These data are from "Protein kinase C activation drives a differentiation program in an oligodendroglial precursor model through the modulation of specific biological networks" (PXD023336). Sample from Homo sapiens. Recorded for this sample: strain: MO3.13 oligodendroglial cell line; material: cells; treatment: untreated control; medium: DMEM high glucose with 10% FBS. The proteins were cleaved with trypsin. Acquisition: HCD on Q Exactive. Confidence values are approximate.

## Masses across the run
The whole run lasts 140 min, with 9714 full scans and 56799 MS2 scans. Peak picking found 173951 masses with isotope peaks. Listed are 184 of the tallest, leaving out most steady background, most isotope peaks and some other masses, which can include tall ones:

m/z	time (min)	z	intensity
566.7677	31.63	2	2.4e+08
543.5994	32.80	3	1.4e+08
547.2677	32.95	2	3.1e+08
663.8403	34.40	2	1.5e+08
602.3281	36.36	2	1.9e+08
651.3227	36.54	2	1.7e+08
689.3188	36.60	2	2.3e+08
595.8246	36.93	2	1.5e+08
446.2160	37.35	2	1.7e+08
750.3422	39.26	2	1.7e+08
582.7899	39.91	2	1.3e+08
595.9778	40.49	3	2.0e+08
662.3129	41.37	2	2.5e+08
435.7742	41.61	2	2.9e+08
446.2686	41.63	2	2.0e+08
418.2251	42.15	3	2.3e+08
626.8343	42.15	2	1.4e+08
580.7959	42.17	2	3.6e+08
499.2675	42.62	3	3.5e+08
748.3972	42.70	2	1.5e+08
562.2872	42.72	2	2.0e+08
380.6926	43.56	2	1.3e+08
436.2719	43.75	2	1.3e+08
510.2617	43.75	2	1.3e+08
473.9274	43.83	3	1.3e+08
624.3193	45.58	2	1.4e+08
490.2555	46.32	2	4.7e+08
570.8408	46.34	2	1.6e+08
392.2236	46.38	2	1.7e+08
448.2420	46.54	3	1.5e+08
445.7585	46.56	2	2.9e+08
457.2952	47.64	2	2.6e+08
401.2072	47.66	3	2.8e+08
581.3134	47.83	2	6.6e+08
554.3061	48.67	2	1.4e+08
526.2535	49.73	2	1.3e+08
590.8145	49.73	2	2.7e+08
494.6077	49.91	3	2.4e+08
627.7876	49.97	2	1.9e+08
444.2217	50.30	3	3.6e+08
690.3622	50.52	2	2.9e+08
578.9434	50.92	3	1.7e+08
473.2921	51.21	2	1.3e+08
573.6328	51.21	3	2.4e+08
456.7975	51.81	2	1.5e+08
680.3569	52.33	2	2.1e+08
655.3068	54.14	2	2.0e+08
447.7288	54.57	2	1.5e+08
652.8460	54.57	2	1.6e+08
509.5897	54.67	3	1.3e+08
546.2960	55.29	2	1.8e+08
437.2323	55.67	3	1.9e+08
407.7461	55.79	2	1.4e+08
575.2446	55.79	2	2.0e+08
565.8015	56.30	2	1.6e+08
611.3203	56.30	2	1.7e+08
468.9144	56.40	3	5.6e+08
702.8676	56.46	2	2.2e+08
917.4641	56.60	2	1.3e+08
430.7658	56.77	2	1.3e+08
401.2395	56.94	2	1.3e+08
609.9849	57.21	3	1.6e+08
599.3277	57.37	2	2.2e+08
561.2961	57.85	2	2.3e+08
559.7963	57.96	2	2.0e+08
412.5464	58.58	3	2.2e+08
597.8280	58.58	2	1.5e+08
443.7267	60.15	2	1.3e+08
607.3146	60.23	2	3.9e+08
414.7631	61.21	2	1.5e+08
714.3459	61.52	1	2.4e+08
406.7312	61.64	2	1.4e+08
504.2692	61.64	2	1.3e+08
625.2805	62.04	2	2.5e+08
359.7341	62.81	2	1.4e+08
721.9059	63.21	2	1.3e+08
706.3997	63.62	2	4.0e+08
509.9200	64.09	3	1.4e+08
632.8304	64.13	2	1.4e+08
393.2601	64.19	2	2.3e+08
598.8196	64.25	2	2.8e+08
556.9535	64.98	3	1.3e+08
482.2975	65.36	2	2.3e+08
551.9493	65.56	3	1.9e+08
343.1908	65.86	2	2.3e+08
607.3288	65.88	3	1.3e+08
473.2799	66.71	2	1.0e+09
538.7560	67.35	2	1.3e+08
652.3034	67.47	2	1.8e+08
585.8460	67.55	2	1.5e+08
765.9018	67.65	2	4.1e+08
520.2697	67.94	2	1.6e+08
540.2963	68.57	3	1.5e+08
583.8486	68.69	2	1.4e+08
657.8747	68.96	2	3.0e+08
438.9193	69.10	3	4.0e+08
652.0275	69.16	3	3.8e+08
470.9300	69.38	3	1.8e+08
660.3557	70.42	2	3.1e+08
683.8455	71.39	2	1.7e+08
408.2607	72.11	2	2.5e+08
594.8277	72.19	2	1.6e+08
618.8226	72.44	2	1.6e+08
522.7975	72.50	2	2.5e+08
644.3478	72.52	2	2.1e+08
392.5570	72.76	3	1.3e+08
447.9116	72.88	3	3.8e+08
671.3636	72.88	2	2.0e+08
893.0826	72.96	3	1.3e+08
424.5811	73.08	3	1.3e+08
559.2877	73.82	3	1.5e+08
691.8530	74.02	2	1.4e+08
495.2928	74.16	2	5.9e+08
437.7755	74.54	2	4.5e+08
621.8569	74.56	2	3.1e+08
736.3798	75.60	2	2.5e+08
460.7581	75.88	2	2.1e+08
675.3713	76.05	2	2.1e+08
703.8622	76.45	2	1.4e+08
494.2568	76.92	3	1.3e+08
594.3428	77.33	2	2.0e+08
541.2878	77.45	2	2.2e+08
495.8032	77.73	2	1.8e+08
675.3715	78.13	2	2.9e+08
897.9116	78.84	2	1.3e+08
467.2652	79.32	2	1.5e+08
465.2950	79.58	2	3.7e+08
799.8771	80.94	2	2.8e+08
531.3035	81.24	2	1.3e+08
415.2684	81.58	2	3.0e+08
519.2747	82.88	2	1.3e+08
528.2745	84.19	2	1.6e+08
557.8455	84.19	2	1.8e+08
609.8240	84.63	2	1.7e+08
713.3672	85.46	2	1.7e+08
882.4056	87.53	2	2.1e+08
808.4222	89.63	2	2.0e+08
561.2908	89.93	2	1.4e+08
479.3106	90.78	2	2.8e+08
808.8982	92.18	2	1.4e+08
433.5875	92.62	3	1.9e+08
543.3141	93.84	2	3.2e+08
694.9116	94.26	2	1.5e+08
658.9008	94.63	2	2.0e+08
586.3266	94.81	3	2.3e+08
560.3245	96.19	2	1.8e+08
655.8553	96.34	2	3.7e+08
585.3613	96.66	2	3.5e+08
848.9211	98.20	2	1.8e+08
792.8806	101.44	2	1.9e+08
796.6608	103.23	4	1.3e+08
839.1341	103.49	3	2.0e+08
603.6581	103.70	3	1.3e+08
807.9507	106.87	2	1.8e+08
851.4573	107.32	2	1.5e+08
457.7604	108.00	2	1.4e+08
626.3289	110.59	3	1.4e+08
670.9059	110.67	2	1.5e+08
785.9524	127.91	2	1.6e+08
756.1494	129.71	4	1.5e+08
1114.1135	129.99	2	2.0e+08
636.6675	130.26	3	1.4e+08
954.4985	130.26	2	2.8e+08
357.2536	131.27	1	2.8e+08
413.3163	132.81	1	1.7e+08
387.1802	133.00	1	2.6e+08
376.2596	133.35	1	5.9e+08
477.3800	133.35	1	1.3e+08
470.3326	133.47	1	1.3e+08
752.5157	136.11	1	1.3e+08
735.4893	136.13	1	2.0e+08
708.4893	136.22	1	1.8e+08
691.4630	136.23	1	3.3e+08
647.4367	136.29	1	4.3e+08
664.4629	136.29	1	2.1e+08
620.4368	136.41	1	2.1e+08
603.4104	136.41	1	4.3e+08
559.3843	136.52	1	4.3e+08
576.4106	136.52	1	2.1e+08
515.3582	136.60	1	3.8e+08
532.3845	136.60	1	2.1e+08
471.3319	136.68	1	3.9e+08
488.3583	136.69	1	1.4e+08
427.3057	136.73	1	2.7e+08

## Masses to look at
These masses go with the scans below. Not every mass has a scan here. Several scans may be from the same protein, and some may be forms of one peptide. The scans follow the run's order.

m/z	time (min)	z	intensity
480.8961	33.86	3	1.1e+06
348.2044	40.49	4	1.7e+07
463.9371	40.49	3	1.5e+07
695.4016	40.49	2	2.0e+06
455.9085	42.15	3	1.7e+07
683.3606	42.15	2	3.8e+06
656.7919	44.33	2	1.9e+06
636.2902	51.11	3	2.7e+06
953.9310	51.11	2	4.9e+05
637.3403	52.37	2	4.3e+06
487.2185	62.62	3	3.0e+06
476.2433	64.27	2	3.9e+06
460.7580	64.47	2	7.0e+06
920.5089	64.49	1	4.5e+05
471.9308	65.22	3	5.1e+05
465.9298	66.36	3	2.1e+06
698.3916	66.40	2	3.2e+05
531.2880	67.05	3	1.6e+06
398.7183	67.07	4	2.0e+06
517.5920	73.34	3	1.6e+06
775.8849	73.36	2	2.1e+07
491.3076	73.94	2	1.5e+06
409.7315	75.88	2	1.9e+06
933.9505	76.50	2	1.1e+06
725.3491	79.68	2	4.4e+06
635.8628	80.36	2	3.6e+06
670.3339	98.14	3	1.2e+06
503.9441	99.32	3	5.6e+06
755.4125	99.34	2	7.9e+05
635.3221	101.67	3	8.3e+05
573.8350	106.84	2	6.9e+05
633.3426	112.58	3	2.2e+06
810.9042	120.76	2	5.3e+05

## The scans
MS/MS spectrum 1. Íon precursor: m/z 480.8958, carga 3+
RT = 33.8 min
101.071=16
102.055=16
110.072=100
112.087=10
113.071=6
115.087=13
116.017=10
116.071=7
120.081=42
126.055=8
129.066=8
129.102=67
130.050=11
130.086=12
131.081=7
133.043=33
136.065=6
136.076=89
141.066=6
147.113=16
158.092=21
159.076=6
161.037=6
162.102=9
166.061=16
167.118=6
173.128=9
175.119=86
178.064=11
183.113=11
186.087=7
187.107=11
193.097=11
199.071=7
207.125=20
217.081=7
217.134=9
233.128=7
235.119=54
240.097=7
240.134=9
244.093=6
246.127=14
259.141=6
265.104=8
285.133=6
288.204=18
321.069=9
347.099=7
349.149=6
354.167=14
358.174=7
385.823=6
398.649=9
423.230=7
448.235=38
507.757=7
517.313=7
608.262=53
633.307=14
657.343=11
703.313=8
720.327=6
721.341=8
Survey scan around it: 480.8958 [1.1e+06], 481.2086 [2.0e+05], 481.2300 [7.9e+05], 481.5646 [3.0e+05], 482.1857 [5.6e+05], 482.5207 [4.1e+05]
Peptide: KQGYENLC(cam)C(cam)LR (near certain, 99%)
Annotated peaks:
101.07	immonium Q
102.06	immonium E
112.09	immonium R-17
120.08	b2-18^2
133.04	immonium C(cam)
136.08	immonium Y
158.09	y1-17
175.12	y1
240.13	b2-17
288.20	y2
349.15	QGY internal
448.24	y3
608.26	y4
703.31	b6-17
720.33	b6
721.34	y5

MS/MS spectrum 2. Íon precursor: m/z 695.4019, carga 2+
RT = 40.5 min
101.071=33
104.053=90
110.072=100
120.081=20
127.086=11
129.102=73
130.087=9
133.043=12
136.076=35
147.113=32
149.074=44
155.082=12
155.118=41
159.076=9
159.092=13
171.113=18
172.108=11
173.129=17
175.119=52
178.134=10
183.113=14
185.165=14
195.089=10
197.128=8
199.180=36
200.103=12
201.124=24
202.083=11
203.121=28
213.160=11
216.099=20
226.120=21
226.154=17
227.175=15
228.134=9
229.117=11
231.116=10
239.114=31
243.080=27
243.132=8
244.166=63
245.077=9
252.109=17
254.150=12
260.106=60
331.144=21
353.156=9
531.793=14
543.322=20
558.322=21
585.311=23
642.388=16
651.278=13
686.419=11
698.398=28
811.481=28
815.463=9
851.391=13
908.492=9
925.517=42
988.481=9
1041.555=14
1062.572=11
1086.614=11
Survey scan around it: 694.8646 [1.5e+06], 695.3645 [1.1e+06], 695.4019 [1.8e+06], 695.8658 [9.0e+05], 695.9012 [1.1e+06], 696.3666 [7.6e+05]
Peptide: LLTHNLLSSHVR (near certain, 99%)
Annotated peaks:
110.07	immonium H
175.12	y1
199.18	a2
227.18	b2
353.16	THN internal
531.79	y9^2
585.31	y5
698.40	y6
811.48	y7
908.49	y8-17
925.52	y8
1062.57	y9

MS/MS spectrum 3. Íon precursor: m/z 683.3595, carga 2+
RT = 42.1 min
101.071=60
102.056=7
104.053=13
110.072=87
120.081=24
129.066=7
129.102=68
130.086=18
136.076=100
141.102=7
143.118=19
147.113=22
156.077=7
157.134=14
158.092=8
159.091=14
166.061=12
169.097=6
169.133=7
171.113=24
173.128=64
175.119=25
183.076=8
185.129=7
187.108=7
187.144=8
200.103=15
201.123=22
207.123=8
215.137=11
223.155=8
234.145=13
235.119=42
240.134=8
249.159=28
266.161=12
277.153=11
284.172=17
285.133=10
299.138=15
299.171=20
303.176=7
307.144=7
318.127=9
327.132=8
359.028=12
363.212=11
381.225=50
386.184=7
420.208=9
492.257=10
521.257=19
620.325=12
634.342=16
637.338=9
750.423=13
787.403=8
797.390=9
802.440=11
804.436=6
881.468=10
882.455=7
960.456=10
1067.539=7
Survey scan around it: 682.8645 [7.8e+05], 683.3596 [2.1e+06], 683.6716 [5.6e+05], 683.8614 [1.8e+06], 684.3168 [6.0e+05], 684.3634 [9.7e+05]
Peptide: VAQWMIQQPHK (near certain, 99%)
Annotated peaks:
101.07	immonium Q
104.05	immonium M
110.07	immonium H
129.10	y1-18
130.09	y1-17
143.12	a2
147.11	y1
159.09	immonium W
171.11	b2
266.16	y2-18
284.17	y2
299.17	b3
363.21	y3-18
381.23	y3
386.18	AQW internal
492.26	y4-17
620.33	y5-17
637.34	y5
750.42	y6
881.47	y7
1067.54	y8

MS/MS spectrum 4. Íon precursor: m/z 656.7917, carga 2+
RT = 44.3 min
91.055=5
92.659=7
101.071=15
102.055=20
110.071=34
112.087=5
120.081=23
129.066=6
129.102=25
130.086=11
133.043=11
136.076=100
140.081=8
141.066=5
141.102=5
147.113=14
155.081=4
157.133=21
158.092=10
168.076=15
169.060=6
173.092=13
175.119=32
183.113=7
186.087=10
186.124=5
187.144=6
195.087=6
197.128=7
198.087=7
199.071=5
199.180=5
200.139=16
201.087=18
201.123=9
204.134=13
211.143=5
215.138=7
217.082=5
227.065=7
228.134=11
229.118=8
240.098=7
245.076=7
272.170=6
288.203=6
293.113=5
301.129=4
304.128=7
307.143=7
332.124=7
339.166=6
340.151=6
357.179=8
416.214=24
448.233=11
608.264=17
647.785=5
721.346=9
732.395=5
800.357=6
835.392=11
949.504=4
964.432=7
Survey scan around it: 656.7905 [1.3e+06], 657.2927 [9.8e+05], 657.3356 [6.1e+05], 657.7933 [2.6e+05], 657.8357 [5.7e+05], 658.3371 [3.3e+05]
Against scan 1, this peptide measures about 128.10 Da lighter. The peaks in common include that scan's y1, y2, y3, y4 and y5.
Peptide: QGYENLC(cam)C(cam)LR (near certain, 99%)
Annotated peaks:
101.07	a1
102.06	immonium E
112.09	immonium R-17
133.04	immonium C(cam)
136.08	immonium Y
158.09	a2
168.08	b2-18
169.06	b2-17
175.12	y1
186.09	b2
288.20	y2
332.12	b3-17
339.17	ENL-18 internal
357.18	ENL internal
448.23	y3
608.26	y4
647.79	prec-18^2
721.35	y5
835.39	y6
964.43	y7

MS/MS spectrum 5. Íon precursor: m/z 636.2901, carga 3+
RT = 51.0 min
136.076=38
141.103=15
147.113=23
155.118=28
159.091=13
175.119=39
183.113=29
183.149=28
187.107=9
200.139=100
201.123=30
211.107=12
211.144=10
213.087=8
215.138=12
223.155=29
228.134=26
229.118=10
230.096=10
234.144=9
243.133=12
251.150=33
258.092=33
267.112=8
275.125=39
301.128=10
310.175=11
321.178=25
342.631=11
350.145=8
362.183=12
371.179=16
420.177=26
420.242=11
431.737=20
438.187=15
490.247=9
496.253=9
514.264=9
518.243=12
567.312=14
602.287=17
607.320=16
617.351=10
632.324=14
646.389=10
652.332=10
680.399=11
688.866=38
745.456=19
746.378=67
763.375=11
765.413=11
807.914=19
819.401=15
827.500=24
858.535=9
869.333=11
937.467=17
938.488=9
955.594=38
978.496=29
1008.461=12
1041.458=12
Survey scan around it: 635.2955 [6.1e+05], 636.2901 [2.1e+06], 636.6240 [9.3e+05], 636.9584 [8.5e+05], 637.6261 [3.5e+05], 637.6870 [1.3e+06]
Peptide: HHYMDGQTPC(cam)LFVSSK (near certain, 99%)
Annotated peaks:
136.08	immonium Y
147.11	y1
234.14	y2
275.13	b2
321.18	y3
342.63	b5^2
420.18	b3-18
420.24	y4
438.19	b3
518.24	PC(cam)LF internal
567.31	y5
680.40	y6
869.33	b7

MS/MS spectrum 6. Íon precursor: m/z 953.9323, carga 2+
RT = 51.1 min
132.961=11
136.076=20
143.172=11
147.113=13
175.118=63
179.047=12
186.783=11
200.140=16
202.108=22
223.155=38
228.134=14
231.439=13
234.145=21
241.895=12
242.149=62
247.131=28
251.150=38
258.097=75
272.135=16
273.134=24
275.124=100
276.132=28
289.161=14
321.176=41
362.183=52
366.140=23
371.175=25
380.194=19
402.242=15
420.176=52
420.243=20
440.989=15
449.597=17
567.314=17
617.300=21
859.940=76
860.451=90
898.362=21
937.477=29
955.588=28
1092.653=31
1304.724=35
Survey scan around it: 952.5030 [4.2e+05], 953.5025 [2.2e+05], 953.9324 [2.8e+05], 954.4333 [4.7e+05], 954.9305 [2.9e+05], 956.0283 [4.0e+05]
Same neutral mass as scan 5, at another charge and at about the same time. Recurring here: scan 5's b2, y1, y2, y3, y4 and y5.
Peptide: HHYMDGQTPC(cam)LFVSSK (very likely, 90%)
Annotated peaks:
136.08	immonium Y
147.11	y1
234.15	y2
247.13	a2
275.12	b2
321.18	y3
371.18	PC(cam)L internal
420.18	b3-18
420.24	y4
567.31	y5
937.48	y8

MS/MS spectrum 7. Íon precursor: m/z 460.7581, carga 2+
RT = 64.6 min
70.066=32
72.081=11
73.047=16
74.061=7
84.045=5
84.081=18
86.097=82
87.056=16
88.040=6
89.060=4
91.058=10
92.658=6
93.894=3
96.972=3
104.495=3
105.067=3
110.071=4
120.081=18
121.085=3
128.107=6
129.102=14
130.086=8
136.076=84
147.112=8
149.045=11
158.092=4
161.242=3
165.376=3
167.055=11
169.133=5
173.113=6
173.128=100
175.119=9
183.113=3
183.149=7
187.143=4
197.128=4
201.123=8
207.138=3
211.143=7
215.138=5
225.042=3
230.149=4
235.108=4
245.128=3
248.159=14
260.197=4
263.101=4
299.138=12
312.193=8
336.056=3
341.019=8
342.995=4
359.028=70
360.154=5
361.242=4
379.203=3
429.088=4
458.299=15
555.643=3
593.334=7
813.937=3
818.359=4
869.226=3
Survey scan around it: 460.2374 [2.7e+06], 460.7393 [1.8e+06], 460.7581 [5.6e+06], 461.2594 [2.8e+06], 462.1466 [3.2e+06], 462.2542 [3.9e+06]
Peptide: SIDFPLTK (near certain, 99%)
Annotated peaks:
70.07	immonium P
74.06	immonium T
84.08	immonium K-17
86.10	immonium L/I
88.04	immonium D
120.08	immonium F
121.09	immonium F isotope
129.10	y1-18
130.09	y1-17
147.11	y1
173.13	a2
183.11	b2-18
201.12	b2
230.15	y2-18
248.16	y2
312.19	PLT internal
360.15	DFP internal
361.24	y3
458.30	y4

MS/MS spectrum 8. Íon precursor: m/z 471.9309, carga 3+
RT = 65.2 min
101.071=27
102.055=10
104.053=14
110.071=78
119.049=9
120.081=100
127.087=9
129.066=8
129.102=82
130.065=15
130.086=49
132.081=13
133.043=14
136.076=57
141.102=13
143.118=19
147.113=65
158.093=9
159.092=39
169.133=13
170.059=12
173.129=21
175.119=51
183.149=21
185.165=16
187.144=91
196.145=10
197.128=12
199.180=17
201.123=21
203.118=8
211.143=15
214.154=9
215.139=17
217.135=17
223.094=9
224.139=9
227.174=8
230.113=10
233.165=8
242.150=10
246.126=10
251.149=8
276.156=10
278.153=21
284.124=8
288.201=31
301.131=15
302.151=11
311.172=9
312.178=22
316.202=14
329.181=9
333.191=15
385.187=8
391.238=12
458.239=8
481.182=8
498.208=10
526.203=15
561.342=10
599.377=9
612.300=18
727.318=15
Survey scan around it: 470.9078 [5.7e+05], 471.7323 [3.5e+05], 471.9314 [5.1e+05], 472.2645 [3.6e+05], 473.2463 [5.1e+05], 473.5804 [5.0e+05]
Peptide: KAEPADLQGMLLK (very likely, 90%)
Annotated peaks:
101.07	immonium Q
102.06	immonium E
104.05	immonium M
129.10	y1-18
130.09	y1-17
147.11	y1
187.14	y3^2
311.17	b3-18
329.18	b3
561.34	y5
612.30	b6

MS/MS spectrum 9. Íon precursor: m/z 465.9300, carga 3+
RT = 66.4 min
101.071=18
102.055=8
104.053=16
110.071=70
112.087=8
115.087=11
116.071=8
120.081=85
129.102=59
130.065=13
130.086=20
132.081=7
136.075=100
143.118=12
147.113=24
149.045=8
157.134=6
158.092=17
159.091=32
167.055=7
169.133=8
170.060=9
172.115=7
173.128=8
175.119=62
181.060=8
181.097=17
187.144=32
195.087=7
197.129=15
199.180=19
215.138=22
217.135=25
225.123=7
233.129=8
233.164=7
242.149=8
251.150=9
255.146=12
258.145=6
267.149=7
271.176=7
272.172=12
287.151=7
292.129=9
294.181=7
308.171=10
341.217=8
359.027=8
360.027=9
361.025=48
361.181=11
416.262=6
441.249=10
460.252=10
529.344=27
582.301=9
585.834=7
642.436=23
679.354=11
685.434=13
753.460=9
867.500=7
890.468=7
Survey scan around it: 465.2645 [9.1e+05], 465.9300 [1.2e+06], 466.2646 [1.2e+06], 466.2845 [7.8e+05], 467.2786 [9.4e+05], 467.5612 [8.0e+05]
Peptide: VGLVHGLPYVADR (very likely, 90%)
Annotated peaks:
110.07	immonium H
112.09	immonium R-17
129.10	a2
136.08	immonium Y
158.09	y1-17
175.12	y1
181.10	y3^2
308.17	HGL internal
361.18	y3
460.25	y4
890.47	y8

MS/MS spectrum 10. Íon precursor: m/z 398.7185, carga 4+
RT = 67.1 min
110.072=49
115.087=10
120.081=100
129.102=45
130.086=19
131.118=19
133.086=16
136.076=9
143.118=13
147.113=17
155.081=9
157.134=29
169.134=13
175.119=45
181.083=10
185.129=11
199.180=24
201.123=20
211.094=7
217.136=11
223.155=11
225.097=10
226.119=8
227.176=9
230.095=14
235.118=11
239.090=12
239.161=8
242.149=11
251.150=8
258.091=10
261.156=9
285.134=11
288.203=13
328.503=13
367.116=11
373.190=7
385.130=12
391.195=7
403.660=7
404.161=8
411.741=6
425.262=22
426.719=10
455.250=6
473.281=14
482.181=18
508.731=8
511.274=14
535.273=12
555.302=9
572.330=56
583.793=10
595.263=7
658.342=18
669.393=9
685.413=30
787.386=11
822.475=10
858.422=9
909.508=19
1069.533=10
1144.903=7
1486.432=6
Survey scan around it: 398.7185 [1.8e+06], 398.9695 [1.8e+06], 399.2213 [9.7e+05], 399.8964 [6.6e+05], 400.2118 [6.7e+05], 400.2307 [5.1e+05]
Peptide: LQALPC(cam)SHIFHLR (near certain, 99%)
Annotated peaks:
110.07	immonium H
120.08	immonium F
157.13	AL-28 internal
175.12	y1
185.13	AL internal
223.16	HI-28 internal
225.10	SH internal
230.10	PC(cam)-28 internal
242.15	b2
251.15	HI internal
258.09	PC(cam) internal
285.13	FH internal
288.20	y2
367.12	C(cam)SH-18 internal
385.13	C(cam)SH internal
411.74	y6^2
425.26	y3
482.18	PC(cam)SH internal
535.27	y8^2
555.30	y4-17
572.33	y4
583.79	y9^2
595.26	PC(cam)SHI internal
685.41	y5
822.48	y6
909.51	y7
1069.53	y8

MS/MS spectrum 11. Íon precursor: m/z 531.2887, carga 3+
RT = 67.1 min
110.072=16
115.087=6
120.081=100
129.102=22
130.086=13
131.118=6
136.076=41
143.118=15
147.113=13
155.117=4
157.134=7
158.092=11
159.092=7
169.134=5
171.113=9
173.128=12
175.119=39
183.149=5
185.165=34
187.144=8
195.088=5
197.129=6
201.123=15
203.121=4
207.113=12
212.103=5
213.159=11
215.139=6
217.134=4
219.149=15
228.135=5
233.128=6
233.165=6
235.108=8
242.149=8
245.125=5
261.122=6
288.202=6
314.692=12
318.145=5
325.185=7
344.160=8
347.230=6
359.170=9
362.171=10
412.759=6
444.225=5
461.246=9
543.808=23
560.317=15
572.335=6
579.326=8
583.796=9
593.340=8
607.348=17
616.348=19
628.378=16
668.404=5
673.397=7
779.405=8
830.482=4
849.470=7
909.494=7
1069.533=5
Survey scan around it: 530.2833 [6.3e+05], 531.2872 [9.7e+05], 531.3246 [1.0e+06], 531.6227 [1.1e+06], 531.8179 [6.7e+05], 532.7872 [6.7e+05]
Same neutral mass as scan 10, at another charge and at about the same time. Recurring here: scan 10's b2, y1, y2, y4, y7, y8 and y9^2.
Peptide: LQALPC(cam)SHIFHLR (near certain, 99%)
Annotated peaks:
110.07	immonium H
120.08	immonium F
158.09	y1-17
175.12	y1
242.15	b2
288.20	y2
572.34	y4
583.80	y9^2
909.49	y7
1069.53	y8

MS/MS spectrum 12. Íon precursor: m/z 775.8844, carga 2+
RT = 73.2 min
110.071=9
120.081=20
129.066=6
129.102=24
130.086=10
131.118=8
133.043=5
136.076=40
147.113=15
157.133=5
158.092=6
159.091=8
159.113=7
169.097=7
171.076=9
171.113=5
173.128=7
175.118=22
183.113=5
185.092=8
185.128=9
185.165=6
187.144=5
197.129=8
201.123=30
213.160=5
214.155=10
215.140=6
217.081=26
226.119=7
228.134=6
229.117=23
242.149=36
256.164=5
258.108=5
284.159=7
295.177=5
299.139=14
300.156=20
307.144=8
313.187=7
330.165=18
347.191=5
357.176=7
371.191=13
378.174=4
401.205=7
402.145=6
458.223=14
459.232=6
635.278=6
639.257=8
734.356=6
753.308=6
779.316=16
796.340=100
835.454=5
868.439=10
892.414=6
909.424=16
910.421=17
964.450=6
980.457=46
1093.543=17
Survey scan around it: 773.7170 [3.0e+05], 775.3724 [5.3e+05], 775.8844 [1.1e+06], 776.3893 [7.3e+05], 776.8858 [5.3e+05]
Peptide: TDIQIALPSGC(cam)YGR (near certain, 99%)
Annotated peaks:
133.04	immonium C(cam)
136.08	immonium Y
157.13	IA-28 internal
158.09	y1-17
175.12	y1
185.09	PS internal
185.13	IA internal
201.12	DI-28 internal
214.16	IQ-28 internal
217.08	b2
229.12	DI internal
242.15	IQ internal
313.19	QIA internal
330.17	b3
357.18	DIQ internal
378.17	y3-17
402.15	PSGC(cam) internal
458.22	b4
779.32	y7-17
796.34	y7
835.45	b8-17
909.42	y8
910.42	y8 isotope
980.46	y9
1093.54	y10

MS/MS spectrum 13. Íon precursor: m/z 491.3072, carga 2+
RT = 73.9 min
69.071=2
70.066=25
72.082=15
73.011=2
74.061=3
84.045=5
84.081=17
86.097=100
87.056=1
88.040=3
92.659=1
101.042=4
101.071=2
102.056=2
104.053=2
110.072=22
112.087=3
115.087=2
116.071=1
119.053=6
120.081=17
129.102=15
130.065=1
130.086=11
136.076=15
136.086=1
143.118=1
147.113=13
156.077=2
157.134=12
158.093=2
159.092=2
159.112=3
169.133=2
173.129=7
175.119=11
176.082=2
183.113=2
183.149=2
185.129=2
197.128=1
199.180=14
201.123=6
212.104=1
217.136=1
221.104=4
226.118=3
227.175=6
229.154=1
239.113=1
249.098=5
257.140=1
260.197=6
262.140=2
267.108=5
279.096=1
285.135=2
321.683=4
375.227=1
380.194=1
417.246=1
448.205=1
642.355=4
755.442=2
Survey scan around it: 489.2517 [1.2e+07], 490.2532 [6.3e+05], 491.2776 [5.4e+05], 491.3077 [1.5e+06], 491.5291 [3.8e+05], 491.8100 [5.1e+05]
Peptide: LILPQLER (very likely, 95%)
Annotated peaks:
70.07	immonium P
84.05	immonium E-18
86.10	immonium L/I
101.07	immonium Q
102.06	immonium E
112.09	immonium R-17
158.09	y1-17
175.12	y1
199.18	a2
226.12	PQ internal
227.18	b2
321.68	y5^2
417.25	y3
642.36	y5
755.44	y6

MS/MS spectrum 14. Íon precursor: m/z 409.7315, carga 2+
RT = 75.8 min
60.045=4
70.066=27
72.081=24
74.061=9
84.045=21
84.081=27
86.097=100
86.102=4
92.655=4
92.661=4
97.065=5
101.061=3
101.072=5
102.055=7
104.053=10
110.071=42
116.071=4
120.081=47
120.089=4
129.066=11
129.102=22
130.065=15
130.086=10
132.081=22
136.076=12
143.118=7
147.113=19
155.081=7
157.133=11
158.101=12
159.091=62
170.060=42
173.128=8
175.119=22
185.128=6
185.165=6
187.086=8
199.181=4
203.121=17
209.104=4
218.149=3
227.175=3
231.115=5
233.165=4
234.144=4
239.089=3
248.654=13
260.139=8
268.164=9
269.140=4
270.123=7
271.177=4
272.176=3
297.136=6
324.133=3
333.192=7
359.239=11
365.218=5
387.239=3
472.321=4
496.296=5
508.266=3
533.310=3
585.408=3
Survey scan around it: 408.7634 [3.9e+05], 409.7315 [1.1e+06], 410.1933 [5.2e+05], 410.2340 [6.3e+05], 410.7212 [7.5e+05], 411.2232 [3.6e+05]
Peptide: KMEAAIR (likely, 65%)
Annotated peaks:
84.05	immonium E-18
84.08	immonium K-17
86.10	immonium L/I
102.06	immonium E
104.05	immonium M
175.12	y1
260.14	b2
271.18	y2-17
359.24	y3

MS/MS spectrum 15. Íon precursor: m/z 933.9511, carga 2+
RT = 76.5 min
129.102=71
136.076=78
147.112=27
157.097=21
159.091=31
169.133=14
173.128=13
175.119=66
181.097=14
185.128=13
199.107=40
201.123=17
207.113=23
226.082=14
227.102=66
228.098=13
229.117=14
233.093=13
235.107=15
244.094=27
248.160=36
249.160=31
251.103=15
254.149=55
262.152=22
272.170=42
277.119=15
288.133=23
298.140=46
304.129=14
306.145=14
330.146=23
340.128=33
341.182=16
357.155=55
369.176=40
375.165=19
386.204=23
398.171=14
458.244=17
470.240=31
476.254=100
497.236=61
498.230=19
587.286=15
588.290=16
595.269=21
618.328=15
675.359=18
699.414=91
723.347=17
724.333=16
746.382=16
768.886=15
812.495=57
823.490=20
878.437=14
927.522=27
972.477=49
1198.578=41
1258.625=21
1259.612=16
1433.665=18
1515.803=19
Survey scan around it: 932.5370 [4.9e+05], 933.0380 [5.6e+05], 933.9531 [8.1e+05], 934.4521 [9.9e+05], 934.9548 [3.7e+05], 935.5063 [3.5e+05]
Peptide: ASLYSFPEPEAAQPMTK (very likely, 90%)
Annotated peaks:
129.10	y1-18
136.08	immonium Y
147.11	y1
248.16	y2
254.15	b3-18
298.14	PEA internal
330.15	PMT internal
369.18	PEAA internal
398.17	YSF internal
458.24	y4-18
476.25	y4
497.24	PEAAQ internal
587.29	y5-17
595.27	PEPEAA internal
675.36	y6
746.38	y7
972.48	y9
1198.58	y11

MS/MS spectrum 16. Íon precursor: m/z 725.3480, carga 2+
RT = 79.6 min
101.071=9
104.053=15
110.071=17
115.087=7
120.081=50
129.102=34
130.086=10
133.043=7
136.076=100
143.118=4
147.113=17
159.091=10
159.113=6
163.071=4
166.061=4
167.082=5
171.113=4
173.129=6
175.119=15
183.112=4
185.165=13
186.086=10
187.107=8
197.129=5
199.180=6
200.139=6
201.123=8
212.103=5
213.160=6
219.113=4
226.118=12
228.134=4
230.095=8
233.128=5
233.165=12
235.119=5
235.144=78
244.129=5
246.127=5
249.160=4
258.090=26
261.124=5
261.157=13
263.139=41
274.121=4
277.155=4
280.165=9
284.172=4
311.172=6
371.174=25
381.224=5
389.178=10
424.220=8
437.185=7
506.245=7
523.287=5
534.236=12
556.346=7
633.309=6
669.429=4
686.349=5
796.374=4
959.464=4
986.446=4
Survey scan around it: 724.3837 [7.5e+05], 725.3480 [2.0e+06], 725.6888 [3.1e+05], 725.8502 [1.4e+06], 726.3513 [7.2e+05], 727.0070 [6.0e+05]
Peptide: VYMPC(cam)LYVYNK (near certain, 99%)
Annotated peaks:
104.05	immonium M
129.10	y1-18
130.09	y1-17
133.04	immonium C(cam)
136.08	immonium Y
147.11	y1
235.14	a2
244.13	y2-17
261.16	y2
263.14	b2
371.17	PC(cam)L internal
424.22	y3
437.19	C(cam)LY internal
523.29	y4
534.24	PC(cam)LY internal
633.31	PC(cam)LYV internal
686.35	y5
796.37	PC(cam)LYVY internal
959.46	y7

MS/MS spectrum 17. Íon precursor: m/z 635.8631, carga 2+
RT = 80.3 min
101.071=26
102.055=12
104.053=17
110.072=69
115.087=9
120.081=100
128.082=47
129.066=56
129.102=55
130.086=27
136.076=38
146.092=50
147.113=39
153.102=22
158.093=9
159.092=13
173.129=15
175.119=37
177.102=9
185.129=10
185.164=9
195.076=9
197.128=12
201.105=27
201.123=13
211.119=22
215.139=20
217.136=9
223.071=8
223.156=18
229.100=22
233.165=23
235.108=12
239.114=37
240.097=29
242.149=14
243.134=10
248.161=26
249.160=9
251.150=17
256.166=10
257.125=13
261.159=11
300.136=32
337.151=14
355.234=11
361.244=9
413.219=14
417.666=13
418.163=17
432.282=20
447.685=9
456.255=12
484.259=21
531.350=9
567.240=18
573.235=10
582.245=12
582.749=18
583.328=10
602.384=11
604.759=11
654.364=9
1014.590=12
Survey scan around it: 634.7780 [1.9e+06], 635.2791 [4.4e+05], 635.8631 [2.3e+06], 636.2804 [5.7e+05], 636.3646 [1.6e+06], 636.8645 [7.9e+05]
Peptide: QQPMALAVALTK (near certain, 99%)
Annotated peaks:
101.07	a1
104.05	immonium M
129.10	y1-18
130.09	y1-17
147.11	y1
239.11	b2-18
240.10	b2-17
242.15	AVA internal
248.16	y2
256.17	ALA internal
257.13	b2
300.14	PMA internal
337.15	b3-17
355.23	ALAV internal
361.24	y3
413.22	PMAL internal
432.28	y4
484.26	PMALA internal
531.35	y5
583.33	PMALAV internal
602.38	y6

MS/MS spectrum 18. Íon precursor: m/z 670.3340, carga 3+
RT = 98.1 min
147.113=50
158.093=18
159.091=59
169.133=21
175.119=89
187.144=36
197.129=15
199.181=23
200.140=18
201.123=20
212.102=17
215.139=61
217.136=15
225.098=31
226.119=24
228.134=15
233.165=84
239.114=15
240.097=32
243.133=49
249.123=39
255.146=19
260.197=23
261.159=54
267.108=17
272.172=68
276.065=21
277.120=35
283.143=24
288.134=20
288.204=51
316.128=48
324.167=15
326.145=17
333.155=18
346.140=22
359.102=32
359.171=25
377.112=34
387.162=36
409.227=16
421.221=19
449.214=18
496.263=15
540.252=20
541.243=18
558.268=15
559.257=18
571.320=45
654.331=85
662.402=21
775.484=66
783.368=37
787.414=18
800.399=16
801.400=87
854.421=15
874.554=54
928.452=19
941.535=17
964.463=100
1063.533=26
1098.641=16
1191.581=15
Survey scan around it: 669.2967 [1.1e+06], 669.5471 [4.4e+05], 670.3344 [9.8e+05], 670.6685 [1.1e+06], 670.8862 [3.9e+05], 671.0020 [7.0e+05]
Peptide: QGFAATLEQVYFGTSHPR (near certain, 99%)
Annotated peaks:
158.09	a2
175.12	y1
255.15	y2-17
272.17	y2
316.13	b3-17
326.15	TSH internal
333.16	b3
387.16	b4-17
409.23	y3
496.26	y4
558.27	b6-18
654.33	y6
800.40	b8-18
801.40	y7
928.45	b9-18
964.46	y8
1063.53	y9
1191.58	y10

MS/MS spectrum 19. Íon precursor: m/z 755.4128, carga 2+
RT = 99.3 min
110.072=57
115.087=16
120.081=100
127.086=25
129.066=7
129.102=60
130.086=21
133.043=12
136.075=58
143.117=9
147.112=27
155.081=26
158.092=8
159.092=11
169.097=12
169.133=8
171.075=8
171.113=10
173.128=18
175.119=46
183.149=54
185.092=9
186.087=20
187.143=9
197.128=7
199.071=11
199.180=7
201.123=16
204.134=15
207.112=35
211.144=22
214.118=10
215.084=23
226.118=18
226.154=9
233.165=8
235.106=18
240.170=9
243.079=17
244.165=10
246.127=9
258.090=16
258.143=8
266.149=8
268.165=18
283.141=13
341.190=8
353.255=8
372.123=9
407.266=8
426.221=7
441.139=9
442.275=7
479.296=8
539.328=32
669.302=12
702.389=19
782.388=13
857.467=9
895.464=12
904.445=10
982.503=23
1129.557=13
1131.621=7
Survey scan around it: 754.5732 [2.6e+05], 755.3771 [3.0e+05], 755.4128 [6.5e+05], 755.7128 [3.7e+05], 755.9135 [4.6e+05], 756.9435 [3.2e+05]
Peptide: LGPLFSLLNENHR (near certain, 99%)
Annotated peaks:
110.07	immonium H
120.08	immonium F
143.12	a2
158.09	y1-17
171.11	b2
175.12	y1
240.17	a3
268.17	b3
426.22	y3
669.30	y5
782.39	y6
895.46	y7
982.50	y8
1129.56	y9

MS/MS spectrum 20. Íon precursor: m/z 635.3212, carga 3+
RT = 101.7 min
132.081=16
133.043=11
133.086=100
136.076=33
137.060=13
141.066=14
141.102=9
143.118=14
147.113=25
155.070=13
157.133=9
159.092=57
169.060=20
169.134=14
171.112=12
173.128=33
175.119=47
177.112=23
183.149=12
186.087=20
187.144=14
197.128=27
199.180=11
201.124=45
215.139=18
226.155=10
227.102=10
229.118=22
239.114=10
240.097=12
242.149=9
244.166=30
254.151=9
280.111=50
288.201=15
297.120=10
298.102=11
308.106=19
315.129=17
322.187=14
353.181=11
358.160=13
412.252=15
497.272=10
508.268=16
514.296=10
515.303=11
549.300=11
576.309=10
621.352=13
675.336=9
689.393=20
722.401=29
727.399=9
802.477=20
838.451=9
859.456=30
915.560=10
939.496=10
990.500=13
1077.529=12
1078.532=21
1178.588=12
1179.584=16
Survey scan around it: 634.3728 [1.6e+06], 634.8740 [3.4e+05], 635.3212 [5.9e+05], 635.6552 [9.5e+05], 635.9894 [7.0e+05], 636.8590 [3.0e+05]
Peptide: ANEQLGLTSMHTLWFR (near certain, 99%)
Annotated peaks:
159.09	immonium W
169.06	b2-17
175.12	y1
186.09	b2
297.12	b3-18
298.10	b3-17
315.13	b3
322.19	y2
412.25	QLGL internal
508.27	y3
621.35	y4
722.40	y5
859.46	y6
990.50	y7
1077.53	y8
1178.59	y9
1179.58	y9 isotope

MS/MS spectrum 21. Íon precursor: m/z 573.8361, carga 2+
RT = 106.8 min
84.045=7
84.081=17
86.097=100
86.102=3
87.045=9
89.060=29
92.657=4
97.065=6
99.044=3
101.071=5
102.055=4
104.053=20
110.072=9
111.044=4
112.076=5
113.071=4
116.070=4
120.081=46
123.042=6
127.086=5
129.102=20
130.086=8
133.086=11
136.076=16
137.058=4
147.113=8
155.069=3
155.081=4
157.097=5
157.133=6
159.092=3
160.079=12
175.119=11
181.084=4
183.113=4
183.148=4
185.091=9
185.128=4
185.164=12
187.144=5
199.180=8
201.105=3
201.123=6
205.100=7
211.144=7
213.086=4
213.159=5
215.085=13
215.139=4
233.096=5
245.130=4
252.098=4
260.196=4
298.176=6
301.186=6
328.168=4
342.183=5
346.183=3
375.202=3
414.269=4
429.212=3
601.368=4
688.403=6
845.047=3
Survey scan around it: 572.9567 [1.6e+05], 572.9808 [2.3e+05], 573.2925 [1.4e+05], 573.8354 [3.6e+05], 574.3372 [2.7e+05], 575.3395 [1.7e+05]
Peptide: MTLISPLMLK (near certain, 99%)
Annotated peaks:
84.08	immonium K-17
86.10	immonium L/I
104.05	immonium M
129.10	y1-18
130.09	y1-17
147.11	y1
205.10	a2
215.09	b2-18
233.10	b2
260.20	y2
298.18	ISP internal
301.19	y5^2
328.17	b3-18
342.18	PLM internal
346.18	b3
429.21	SPLM internal
601.37	y5
688.40	y6

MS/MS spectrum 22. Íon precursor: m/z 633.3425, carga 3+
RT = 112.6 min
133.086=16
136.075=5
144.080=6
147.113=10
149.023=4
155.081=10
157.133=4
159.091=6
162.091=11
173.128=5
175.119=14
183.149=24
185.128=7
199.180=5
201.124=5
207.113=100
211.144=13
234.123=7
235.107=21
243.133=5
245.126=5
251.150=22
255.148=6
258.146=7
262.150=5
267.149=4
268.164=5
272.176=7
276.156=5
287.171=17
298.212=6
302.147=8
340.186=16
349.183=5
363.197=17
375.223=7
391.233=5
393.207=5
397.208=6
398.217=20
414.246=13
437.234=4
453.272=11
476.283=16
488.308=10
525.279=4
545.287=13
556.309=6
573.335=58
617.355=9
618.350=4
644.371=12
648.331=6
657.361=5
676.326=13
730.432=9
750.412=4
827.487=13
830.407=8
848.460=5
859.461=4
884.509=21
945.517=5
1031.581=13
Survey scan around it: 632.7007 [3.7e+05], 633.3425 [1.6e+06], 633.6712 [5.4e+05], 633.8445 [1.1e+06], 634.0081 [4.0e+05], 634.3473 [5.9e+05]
Peptide: LAQIFKEIC(cam)DGIISYK (very likely, 90%)
Annotated peaks:
136.08	immonium Y
147.11	y1
157.13	a2
185.13	b2
397.21	y3
398.22	y7^2
556.31	b5-17
573.34	b5

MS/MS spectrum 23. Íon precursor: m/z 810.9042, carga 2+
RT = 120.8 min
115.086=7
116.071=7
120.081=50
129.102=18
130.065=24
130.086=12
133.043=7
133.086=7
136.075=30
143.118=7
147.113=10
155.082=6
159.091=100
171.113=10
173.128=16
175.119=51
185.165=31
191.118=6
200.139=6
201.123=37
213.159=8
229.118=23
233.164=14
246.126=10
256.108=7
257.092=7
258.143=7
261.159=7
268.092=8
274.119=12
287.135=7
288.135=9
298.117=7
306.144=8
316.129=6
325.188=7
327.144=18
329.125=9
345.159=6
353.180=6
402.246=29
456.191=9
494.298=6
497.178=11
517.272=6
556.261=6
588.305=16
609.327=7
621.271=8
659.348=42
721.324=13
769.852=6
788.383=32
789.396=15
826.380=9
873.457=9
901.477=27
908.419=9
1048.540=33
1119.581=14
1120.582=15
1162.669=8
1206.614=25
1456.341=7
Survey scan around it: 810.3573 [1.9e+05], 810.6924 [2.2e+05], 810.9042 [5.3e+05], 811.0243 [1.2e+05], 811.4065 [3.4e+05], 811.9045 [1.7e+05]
Peptide: VEWSAFLEAADNLR (near certain, 99%)
Annotated peaks:
120.08	immonium F
159.09	immonium W
175.12	y1
201.12	a2
229.12	b2
233.16	FL-28 internal
256.11	WS-18 internal
261.16	FL internal
274.12	WS internal
288.14	EW-28 internal
298.12	EW-18 internal
306.14	SAF internal
316.13	EW internal
402.25	y3
517.27	y4
588.31	y5
659.35	y6
788.38	y7
901.48	y8
1048.54	y9
1119.58	y10
1120.58	y10 isotope
1206.61	y11

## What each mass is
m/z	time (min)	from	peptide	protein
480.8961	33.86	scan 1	KQGYENLC(cam)C(cam)LR	BUD31
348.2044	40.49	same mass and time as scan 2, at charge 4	LLTHNLLSSHVR	TRMT112
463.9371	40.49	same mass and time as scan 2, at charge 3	LLTHNLLSSHVR	TRMT112
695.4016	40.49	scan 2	LLTHNLLSSHVR	TRMT112
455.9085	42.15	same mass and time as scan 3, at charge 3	VAQWMIQQPHK	ADK
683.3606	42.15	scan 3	VAQWMIQQPHK	ADK
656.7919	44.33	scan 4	QGYENLC(cam)C(cam)LR	BUD31
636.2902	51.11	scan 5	HHYMDGQTPC(cam)LFVSSK	RHOT2
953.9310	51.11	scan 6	HHYMDGQTPC(cam)LFVSSK	RHOT2
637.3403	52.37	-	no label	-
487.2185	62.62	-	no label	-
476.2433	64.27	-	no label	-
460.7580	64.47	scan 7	SIDFPLTK	ZMPSTE24
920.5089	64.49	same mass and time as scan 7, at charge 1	SIDFPLTK	ZMPSTE24
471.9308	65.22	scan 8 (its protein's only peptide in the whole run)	KAEPADLQGMLLK	ZNF423 (rests on one peptide)
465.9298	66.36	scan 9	VGLVHGLPYVADR	UGCG
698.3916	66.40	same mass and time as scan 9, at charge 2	VGLVHGLPYVADR	UGCG
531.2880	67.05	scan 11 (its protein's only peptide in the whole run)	LQALPC(cam)SHIFHLR	RAPSN (rests on one peptide)
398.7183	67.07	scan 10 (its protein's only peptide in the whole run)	LQALPC(cam)SHIFHLR	RAPSN (rests on one peptide)
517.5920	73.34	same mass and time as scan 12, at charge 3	TDIQIALPSGC(cam)YGR	DUT
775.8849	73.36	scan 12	TDIQIALPSGC(cam)YGR	DUT
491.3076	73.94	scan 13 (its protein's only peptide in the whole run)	LILPQLER	LIG4 (rests on one peptide)
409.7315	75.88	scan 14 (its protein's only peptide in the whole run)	KMEAAIR (uncertain)	ARSH, if the peptide is right (rests on one peptide)
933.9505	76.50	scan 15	ASLYSFPEPEAAQPMTK	PRAME
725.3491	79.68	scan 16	VYMPC(cam)LYVYNK	DRG2
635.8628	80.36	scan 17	QQPMALAVALTK	GAA
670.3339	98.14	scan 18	QGFAATLEQVYFGTSHPR	UGCG
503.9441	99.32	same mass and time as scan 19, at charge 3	LGPLFSLLNENHR	PSMD5
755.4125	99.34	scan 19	LGPLFSLLNENHR	PSMD5
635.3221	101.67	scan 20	ANEQLGLTSMHTLWFR	PXDN
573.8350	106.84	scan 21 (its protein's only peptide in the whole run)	MTLISPLMLK	KDM4A (rests on one peptide)
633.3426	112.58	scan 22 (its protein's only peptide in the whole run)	LAQIFKEIC(cam)DGIISYK	ASH1L (rests on one peptide)
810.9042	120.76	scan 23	VEWSAFLEAADNLR	TRMT112

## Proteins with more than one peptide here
- Scans 1 and 4: 2 peptides of Protein BUD31 homolog (BUD31, P41223). These scans cover residues 94-104 of its 144 residues.
- Scans 2 and 23: 2 peptides of Multifunctional methyltransferase subunit TRM112-like protein (TRMT112, Q9UI30). These scans cover residues 3-14 and 49-62 of its 125 residues.
- Scans 9 and 18: 2 peptides of Ceramide glucosyltransferase (UGCG, Q16739). These scans cover residues 165-195 of its 394 residues.